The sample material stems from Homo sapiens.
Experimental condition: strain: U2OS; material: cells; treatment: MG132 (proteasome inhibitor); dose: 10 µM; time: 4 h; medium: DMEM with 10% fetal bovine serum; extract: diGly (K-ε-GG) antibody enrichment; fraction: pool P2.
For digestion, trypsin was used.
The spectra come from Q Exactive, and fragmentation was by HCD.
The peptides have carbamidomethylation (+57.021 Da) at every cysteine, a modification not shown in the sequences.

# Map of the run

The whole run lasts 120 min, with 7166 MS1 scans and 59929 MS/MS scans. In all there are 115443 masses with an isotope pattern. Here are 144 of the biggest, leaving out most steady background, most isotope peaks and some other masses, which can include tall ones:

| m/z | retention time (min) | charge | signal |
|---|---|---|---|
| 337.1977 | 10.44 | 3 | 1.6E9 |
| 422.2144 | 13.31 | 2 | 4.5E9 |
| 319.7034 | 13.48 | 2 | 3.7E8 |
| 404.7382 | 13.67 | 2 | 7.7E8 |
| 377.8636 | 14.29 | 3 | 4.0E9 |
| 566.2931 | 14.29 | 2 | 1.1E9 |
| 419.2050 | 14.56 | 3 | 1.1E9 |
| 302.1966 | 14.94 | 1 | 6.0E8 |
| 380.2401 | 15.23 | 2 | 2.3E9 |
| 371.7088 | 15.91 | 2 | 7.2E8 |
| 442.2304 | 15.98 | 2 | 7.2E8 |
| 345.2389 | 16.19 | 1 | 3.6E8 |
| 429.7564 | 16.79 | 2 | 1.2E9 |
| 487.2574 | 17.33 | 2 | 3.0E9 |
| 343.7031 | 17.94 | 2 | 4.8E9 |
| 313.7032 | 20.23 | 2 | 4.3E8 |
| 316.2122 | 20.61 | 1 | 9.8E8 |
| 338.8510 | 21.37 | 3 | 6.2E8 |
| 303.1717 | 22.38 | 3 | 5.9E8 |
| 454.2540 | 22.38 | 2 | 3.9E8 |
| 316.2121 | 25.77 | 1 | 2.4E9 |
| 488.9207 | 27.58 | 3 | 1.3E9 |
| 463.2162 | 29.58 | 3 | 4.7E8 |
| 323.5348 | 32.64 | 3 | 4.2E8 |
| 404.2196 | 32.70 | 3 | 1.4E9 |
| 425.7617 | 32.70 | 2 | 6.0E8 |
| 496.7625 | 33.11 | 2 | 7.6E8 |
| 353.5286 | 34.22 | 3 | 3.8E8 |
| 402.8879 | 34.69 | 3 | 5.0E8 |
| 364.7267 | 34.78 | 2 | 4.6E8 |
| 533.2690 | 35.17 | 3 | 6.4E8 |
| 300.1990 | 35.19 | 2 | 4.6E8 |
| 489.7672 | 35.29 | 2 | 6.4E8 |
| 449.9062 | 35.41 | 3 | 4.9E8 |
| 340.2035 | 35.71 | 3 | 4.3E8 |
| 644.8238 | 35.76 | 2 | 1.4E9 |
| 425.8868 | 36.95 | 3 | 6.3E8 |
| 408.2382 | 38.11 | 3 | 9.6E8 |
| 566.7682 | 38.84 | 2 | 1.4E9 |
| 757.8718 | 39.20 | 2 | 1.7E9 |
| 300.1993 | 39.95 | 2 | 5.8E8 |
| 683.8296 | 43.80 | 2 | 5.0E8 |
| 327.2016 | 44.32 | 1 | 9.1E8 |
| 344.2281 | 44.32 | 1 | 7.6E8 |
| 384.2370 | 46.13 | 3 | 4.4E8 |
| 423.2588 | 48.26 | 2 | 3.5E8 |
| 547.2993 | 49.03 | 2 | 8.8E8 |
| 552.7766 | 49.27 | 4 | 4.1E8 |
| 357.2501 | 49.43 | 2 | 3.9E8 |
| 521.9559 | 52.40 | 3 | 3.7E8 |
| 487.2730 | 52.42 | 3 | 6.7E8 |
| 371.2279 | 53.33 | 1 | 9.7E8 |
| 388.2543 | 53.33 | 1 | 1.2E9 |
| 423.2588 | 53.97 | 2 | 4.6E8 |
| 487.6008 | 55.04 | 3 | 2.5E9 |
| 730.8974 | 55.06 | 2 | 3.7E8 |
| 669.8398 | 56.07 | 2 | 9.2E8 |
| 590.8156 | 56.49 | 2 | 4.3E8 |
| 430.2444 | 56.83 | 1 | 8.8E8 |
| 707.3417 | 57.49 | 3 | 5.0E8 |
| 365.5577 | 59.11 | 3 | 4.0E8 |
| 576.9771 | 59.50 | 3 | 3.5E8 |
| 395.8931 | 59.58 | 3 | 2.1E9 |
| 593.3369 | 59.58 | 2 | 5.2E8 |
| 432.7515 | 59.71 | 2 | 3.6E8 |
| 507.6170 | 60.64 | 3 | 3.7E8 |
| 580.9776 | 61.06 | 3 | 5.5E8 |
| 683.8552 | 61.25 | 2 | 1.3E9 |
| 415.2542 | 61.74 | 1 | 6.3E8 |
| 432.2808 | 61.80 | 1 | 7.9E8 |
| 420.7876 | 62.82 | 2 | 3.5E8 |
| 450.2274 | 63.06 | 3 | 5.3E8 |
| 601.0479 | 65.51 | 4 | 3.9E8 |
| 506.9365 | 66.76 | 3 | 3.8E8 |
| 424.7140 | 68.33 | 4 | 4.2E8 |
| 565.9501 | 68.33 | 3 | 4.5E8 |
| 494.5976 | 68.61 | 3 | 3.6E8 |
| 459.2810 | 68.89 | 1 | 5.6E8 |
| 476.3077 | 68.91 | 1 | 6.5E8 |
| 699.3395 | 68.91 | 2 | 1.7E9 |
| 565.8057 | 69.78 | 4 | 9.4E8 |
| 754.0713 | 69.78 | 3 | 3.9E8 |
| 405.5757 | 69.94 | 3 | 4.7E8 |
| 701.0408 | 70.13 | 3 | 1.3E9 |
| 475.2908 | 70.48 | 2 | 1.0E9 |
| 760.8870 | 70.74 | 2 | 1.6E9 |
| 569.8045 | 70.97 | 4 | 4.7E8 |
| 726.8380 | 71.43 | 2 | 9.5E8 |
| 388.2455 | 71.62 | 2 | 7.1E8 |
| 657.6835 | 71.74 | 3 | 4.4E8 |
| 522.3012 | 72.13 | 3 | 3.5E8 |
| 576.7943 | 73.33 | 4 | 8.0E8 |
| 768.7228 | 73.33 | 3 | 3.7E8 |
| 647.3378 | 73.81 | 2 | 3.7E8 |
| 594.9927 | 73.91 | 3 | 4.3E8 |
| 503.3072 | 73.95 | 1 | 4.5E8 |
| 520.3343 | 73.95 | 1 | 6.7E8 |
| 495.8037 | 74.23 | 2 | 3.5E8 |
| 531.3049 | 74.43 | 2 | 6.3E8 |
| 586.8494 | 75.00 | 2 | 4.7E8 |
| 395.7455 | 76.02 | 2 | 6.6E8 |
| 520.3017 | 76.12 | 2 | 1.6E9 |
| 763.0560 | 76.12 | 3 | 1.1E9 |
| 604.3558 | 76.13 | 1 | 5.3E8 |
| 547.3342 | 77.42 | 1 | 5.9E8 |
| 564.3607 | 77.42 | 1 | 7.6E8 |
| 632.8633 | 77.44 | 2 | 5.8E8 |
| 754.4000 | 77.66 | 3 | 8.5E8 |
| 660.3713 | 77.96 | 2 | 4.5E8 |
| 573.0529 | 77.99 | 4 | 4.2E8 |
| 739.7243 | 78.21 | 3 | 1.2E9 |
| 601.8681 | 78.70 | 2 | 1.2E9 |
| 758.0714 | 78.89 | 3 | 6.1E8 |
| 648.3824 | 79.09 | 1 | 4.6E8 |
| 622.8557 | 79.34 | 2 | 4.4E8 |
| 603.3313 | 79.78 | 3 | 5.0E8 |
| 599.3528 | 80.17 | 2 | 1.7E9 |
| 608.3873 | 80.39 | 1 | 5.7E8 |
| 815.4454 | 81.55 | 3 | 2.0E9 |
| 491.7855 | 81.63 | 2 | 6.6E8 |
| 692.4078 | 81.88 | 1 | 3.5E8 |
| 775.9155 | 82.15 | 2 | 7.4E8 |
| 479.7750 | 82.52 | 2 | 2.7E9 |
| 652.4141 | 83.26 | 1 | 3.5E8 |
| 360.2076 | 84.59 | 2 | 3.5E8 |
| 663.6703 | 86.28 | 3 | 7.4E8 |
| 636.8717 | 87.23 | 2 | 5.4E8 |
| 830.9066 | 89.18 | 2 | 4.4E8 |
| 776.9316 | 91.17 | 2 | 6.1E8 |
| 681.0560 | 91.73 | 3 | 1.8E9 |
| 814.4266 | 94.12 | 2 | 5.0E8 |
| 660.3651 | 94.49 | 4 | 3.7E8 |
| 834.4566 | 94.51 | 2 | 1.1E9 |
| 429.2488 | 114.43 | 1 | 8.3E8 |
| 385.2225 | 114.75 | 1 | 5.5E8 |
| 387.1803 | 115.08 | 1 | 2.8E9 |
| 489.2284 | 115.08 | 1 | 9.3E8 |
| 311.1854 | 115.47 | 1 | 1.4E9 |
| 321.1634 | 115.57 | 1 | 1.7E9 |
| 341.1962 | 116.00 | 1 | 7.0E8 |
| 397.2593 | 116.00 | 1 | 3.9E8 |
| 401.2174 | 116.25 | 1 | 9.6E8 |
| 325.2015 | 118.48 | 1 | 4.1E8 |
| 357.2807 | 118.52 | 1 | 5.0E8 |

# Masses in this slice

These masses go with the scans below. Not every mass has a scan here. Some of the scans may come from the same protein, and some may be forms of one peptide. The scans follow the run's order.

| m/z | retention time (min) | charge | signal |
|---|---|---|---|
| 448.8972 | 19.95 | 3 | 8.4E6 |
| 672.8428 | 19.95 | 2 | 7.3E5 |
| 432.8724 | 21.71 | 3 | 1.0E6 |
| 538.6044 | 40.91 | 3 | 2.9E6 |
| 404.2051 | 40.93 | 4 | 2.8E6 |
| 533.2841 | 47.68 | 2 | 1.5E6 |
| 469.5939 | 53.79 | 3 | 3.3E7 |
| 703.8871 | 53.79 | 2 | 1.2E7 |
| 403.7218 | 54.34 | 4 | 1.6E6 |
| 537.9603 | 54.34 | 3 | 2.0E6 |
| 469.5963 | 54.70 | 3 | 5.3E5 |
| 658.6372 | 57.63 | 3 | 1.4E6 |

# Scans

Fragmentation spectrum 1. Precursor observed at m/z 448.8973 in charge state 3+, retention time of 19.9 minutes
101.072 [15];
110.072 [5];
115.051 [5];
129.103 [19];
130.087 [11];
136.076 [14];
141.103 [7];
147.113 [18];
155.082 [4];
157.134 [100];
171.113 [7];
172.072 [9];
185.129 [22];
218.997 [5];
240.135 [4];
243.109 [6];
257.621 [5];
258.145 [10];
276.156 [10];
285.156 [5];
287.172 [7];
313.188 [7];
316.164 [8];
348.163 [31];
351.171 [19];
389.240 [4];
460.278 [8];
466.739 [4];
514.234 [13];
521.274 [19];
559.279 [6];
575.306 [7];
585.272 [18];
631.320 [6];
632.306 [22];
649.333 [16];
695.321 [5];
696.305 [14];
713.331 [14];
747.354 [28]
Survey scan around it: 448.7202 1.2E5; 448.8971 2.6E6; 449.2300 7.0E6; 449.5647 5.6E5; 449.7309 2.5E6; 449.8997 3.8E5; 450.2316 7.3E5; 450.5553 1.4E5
Ranking:
  IGNAK(+114.04)GDDALEK	99%
Source protein: Phosphoserine aminotransferase (PSAT1, Q9Y617)
Marked peaks: y1-H2O 129.103, y1-NH3 130.087, y1 147.113, b2 171.113, internal-GNA 243.109, y2-H2O 258.145, y2 276.156, b3 285.156, y3 389.240, y4 460.278, y5 575.306, y7 747.354

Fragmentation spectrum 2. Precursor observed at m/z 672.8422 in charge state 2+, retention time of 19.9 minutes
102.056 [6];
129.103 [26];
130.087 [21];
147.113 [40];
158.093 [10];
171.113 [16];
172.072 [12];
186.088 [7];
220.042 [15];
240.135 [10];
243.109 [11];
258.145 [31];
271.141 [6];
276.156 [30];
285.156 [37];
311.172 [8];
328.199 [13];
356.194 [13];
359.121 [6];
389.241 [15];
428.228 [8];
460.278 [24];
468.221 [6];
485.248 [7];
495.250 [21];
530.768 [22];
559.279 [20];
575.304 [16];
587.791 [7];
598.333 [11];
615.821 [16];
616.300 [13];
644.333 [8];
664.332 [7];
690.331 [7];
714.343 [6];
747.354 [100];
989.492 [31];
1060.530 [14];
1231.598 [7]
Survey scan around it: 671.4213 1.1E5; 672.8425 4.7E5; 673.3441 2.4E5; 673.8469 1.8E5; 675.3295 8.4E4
Same neutral mass as scan 1, in a different charge state and at about the same time. Shared peaks include that scan's b2, b3, y1, y2, y3, y4, y5 and y7.
Ranking:
  IGNAK(+114.04)GDDALEK	99%
Source protein: Phosphoserine aminotransferase (PSAT1, Q9Y617)
Marked peaks: imm. E 102.056, y1-H2O 129.103, y1-NH3 130.087, y1 147.113, internal-NA-CO 158.093, b2 171.113, internal-GN 172.072, internal-NA 186.088, internal-GNA 243.109, y2-H2O 258.145, y2 276.156, b3 285.156, a4 328.199, b4 356.194, internal-GDDA 359.121, y3 389.241, internal-NAK(+114.04) 428.228, y4 460.278, internal-GNAK(+114.04) 485.248, y8 2+ 495.250, y9 2+ 530.768, y5 575.304, y10 2+ 587.791, b5 598.333, y11 2+ 616.300, precursor-NH3 2+ 664.332, y6 690.331, y7 747.354, y8 989.492, y9 1060.530, y11 1231.598

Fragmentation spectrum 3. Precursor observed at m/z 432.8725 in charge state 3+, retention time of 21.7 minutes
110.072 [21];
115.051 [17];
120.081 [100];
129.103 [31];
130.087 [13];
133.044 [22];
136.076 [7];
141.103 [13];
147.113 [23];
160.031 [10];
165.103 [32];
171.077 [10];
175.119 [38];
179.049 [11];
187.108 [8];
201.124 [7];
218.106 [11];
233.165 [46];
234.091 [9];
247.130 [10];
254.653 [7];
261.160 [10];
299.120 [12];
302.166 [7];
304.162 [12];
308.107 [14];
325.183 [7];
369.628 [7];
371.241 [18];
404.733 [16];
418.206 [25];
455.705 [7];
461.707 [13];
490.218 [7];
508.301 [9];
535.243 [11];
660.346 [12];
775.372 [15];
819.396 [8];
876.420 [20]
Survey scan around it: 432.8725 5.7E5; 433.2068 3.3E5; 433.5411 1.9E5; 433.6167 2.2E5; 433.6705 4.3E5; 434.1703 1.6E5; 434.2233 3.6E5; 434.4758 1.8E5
Ranking:
  LFCTDK(+114.04)NER	99%
Source protein: Protein argonaute-2 (AGO2, Q9UKV8)
Marked peaks: imm. F 120.081, imm. C(cam) 133.044, y1 175.119, a2 233.165, b2 261.160, y2 304.162, internal-FC 308.107, y3 418.206, y4 660.346, y5 775.372, y6 876.420

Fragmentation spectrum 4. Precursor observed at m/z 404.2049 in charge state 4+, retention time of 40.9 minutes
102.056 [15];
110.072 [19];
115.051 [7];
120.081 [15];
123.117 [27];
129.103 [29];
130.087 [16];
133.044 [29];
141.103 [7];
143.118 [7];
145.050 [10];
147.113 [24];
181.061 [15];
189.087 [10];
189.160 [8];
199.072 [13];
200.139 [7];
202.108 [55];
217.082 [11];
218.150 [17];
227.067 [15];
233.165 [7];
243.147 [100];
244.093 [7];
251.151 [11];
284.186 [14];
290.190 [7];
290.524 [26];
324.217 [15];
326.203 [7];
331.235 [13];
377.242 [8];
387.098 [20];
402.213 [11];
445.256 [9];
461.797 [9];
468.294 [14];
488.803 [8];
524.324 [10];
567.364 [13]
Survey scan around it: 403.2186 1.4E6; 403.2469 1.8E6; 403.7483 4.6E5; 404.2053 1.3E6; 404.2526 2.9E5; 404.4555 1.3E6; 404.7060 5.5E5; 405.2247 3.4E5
Ranking:
  EDCASELK(+114.04)VHLAK	99%
Source protein: Centromere protein M (CENPM, Q9NSP4)
Marked peaks: a1 102.056, imm. H 110.072, y1-H2O 129.103, y1-NH3 130.087, imm. C(cam) 133.044, y1 147.113, y2-H2O 200.139, a2 217.082, y2 218.150, b2-H2O 227.067, y5 2+ 284.186, y3 331.235, b3-H2O 387.098, y7 2+ 461.797, y4 468.294, y5 567.364

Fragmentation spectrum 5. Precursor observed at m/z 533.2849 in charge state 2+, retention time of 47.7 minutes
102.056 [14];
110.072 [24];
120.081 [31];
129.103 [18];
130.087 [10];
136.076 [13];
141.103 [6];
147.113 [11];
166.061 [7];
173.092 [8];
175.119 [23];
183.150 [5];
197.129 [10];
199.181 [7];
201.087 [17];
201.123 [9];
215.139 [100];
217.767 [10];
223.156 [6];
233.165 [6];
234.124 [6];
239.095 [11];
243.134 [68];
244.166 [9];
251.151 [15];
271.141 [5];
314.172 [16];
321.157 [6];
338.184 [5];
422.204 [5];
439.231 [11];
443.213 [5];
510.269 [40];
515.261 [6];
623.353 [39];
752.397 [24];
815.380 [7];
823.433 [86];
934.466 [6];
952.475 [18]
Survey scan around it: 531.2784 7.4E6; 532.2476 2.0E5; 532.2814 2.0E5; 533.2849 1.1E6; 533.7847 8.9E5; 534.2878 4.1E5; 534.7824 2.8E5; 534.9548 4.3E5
Ranking:
  LEAEIATYR	99%
Source protein: Keratin, type I cytoskeletal 18 (KRT18, P05783) (or a close relative)
Marked peaks: imm. E 102.056, imm. Y 136.076, internal-AT 173.092, y1 175.119, internal-EA 201.087, a2 215.139, b2 243.134, b3 314.172, y2-NH3 321.157, y2 338.184, y3-NH3 422.204, y3 439.231, b4 443.213, y4 510.269, y5 623.353, y6 752.397, y7 823.433, y8-H2O 934.466, y8 952.475

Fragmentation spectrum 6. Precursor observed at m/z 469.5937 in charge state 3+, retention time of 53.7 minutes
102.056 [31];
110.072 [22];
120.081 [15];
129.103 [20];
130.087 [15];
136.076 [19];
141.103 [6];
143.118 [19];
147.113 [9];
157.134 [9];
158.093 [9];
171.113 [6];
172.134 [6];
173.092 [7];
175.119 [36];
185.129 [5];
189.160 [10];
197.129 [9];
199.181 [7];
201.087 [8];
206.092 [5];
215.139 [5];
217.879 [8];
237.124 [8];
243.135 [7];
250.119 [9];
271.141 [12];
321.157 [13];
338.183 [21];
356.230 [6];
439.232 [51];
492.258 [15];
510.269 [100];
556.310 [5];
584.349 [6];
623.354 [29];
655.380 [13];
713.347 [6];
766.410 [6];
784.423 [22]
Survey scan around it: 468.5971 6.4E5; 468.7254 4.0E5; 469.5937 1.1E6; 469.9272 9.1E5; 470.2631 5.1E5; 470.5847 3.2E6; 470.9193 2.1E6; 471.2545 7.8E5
Relative to scan 5, the neutral mass is about 341.20 Da heavier. Recurring here: scan 5's y1, y2, y3, y4 and y5. Moved by the same mass: that scan's b2 to 584.349 (b4 here), b3 to 655.380 (b5 here), b4 to 784.423 (b6 here).
Ranking:
  VK(+114.04)LEAEIATYR	99%
Source protein: Keratin, type I cytoskeletal 18 (KRT18, P05783) (or a close relative)
Marked peaks: imm. E 102.056, imm. Y 136.076, internal-IA-CO 157.134, y1-NH3 158.093, internal-AT 173.092, y1 175.119, internal-IA 185.129, internal-EA 201.087, internal-LE-CO 215.139, internal-LE 243.135, y2-NH3 321.157, y2 338.183, internal-K(+114.04)L 356.230, y3 439.232, y4-H2O 492.258, y4 510.269, internal-K(+114.04)LEA 556.310, b4 584.349, y5 623.354, b5 655.380, b6-H2O 766.410, b6 784.423

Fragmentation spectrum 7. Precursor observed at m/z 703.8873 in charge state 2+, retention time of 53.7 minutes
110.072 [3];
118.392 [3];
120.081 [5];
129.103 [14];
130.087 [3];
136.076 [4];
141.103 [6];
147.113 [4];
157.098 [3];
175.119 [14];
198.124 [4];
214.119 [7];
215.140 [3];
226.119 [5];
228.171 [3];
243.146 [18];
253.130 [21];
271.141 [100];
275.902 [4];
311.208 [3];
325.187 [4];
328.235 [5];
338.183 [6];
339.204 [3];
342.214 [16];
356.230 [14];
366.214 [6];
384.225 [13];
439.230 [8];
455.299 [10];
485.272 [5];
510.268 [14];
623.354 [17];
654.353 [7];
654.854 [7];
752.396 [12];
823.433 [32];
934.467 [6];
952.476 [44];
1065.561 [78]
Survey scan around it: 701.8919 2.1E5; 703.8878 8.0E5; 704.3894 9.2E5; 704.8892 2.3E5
The same neutral mass as scan 6, at another charge and at about the same time. Recurring here: that scan's y1, y2, y3, y4 and y5.
Ranking:
  VK(+114.04)LEAEIATYR	99%
Source protein: Keratin, type I cytoskeletal 18 (KRT18, P05783) (or a close relative)
Marked peaks: imm. Y 136.076, y1 175.119, b2-NH3 325.187, internal-K(+114.04)L-CO 328.235, y2 338.183, b2 342.214, internal-K(+114.04)L 356.230, y3 439.230, b3 455.299, internal-K(+114.04)LE 485.272, y4 510.268, y5 623.354, y10 2+ 654.353, y10 2+ M+1 654.854, y6 752.396, y7 823.433, y8-H2O 934.467, y8 952.476, y9 1065.561

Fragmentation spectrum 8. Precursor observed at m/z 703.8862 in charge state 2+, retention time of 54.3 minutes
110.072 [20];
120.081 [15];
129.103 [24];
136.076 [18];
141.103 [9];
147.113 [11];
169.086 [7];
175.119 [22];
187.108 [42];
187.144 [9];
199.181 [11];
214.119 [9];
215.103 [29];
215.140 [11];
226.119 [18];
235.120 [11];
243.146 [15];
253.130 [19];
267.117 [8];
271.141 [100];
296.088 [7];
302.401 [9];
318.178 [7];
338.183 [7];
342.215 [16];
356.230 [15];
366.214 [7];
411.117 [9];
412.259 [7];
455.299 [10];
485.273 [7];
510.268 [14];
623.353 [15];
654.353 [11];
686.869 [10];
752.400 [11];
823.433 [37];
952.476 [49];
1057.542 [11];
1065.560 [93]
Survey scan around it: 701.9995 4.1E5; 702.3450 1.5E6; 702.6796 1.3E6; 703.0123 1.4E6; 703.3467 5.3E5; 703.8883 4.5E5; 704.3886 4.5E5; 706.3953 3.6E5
Same neutral mass as scan 6, at another charge. Recurring here: scan 6's y1, y2, y4 and y5.
Ranking:
  VK(+114.04)LEAEIATYR	99%
Source protein: Keratin, type I cytoskeletal 18 (KRT18, P05783) (or a close relative)
Marked peaks: imm. Y 136.076, y1 175.119, y2 338.183, b2 342.215, b3 455.299, internal-K(+114.04)LE 485.273, y4 510.268, y5 623.353, y10 2+ 654.353, y6 752.400, y7 823.433, y8 952.476, y9 1065.560

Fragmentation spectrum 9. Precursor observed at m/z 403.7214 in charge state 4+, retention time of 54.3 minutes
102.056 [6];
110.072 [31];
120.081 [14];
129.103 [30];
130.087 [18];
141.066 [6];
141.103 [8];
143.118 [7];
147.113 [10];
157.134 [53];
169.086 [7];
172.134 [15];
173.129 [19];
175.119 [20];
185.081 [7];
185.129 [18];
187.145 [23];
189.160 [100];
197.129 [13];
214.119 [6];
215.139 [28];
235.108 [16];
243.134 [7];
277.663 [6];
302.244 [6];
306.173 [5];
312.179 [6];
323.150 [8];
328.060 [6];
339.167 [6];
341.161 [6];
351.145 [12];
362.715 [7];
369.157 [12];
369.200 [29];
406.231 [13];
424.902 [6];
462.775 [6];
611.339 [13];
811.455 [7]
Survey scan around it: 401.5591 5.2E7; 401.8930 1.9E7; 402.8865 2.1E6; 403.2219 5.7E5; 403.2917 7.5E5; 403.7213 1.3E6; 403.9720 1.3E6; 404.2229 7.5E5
Ranking:
  ALELNM(+15.99)LSLK(+114.04)GHR	99%
Source protein: Phosphoserine aminotransferase (PSAT1, Q9Y617)
Marked peaks: imm. E 102.056, imm. H 110.072, a2 157.134, y1 175.119, b2 185.129, y4 2+ 306.173, y2 312.179, y5 2+ 362.715, y3 369.200, y6 2+ 406.231, y7 2+ 462.775, y4 611.339, y6 811.455

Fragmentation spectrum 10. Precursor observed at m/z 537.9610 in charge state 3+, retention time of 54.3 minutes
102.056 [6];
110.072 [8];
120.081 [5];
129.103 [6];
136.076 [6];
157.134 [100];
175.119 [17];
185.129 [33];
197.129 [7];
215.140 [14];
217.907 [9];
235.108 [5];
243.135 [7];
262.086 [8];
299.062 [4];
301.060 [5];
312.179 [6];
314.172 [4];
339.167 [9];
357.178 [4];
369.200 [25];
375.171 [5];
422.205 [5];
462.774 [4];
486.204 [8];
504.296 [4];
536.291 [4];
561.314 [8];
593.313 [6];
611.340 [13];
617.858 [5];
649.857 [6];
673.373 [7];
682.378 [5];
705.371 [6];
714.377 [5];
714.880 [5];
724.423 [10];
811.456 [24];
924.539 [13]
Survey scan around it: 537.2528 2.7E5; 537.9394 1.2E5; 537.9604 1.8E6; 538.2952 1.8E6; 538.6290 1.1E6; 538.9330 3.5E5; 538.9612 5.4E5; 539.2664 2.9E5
The same neutral mass as scan 9, at another charge and at about the same time. Shared peaks include scan 9's b2, y1, y2, y3, y4, y6 and y7 2+.
Ranking:
  ALELNM(+15.99)LSLK(+114.04)GHR	99%
Source protein: Phosphoserine aminotransferase (PSAT1, Q9Y617)
Marked peaks: imm. E 102.056, imm. H 110.072, a2 157.134, y1 175.119, b2 185.129, internal-LE-CO 215.140, internal-LE 243.135, internal-NM(+15.99) 262.086, y2 312.179, b3 314.172, internal-ELN-H2O 339.167, internal-ELN 357.178, y3 369.200, internal-LNM(+15.99) 375.171, y7 2+ 462.774, y8-CH4SO 2+ 504.296, y8 2+ 536.291, y9-CH4SO 2+ 561.314, y9 2+ 593.313, y4 611.340, y10-CH4SO 2+ 617.858, y10 2+ 649.857, y11-CH4SO 2+ 682.378, y11-H2O 2+ 705.371, y11 2+ 714.377, y11 2+ M+1 714.880, y5 724.423, y6 811.456, y7 924.539

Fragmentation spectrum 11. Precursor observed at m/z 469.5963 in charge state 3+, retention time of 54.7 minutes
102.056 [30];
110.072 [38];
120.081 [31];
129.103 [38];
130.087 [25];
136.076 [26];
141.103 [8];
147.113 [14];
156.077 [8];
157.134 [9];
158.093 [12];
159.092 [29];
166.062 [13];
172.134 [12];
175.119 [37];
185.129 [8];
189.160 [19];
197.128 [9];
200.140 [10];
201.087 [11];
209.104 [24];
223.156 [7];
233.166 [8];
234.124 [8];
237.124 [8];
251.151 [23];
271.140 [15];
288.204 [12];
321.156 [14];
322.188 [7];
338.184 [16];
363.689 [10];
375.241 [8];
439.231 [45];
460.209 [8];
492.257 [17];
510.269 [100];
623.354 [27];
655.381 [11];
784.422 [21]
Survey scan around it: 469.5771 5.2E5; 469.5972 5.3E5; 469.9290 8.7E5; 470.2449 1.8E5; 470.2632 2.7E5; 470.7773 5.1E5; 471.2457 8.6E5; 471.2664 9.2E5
The same neutral mass as scan 7, in a different charge state. The peaks in common include scan 7's y1, y2, y3, y4 and y5.
Ranking:
  VK(+114.04)LEAEIATYR	90%
Source protein: Keratin, type I cytoskeletal 18 (KRT18, P05783) (or a close relative)
Marked peaks: imm. E 102.056, imm. Y 136.076, internal-IA-CO 157.134, y1-NH3 158.093, y1 175.119, internal-IA 185.129, internal-EA 201.087, y2-NH3 321.156, y2 338.184, y3 439.231, y4-H2O 492.257, y4 510.269, y5 623.354, b5 655.381, b6 784.422

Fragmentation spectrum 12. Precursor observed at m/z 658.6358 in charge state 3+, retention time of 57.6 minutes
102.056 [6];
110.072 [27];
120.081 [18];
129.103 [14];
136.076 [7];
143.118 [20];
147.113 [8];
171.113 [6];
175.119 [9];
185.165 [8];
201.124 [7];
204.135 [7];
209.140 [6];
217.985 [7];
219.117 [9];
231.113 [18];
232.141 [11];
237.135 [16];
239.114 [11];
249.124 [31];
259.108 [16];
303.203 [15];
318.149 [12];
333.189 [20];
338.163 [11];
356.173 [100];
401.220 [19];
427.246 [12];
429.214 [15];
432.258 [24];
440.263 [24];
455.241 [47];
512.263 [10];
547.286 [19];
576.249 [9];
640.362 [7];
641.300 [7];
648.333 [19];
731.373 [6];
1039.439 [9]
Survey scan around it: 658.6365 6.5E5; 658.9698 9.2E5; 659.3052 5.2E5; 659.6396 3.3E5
Ranking:
  EFGIM(+15.99)VK(+114.04)DEM(+15.99)TDVTGR	99%
Source protein: Protein argonaute-2 (AGO2, Q9UKV8)
Marked peaks: a1 102.056, imm. F 120.081, y1 175.119, y2 232.141, a2 249.124, b2-H2O 259.108, internal-GIM(+15.99) 318.149, y3 333.189, b4-H2O 429.214, y4 432.258, y5 547.286, b5-H2O 576.249, y6 648.333, y7-CH4SO 731.373, y9 1039.439

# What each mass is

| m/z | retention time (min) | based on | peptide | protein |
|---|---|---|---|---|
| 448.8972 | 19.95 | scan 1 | IGNAK(+114.04)GDDALEK | PSAT1 |
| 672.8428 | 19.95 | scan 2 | IGNAK(+114.04)GDDALEK | PSAT1 |
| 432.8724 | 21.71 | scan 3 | LFCTDK(+114.04)NER | AGO2 |
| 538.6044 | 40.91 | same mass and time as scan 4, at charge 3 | EDCASELK(+114.04)VHLAK | CENPM |
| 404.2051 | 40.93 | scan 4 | EDCASELK(+114.04)VHLAK | CENPM |
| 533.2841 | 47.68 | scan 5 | LEAEIATYR | KRT18 (or a close relative) |
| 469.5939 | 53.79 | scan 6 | VK(+114.04)LEAEIATYR | KRT18 (or a close relative) |
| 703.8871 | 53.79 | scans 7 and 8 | VK(+114.04)LEAEIATYR | KRT18 (or a close relative) |
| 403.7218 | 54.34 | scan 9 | ALELNM(+15.99)LSLK(+114.04)GHR | PSAT1 |
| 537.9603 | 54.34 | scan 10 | ALELNM(+15.99)LSLK(+114.04)GHR | PSAT1 |
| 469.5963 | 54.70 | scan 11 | VK(+114.04)LEAEIATYR | KRT18 (or a close relative) |
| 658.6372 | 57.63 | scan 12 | EFGIM(+15.99)VK(+114.04)DEM(+15.99)TDVTGR | AGO2 |

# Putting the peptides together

- Scans 1, 2, 9 and 10: 2 peptides of Phosphoserine aminotransferase (PSAT1, Q9Y617). These scans cover residues 307-318 and 324-336 of its 370 residues.
- Scans 3 and 12: 2 peptides of Protein argonaute-2 (AGO2, Q9UKV8). These scans cover residues 396-411 and 715-723 of its 859 residues.
- Scans 5, 6, 7, 8 and 11: 2 peptides of Keratin, type I cytoskeletal 18 (KRT18, P05783). These scans cover residues 371-381 of its 430 residues.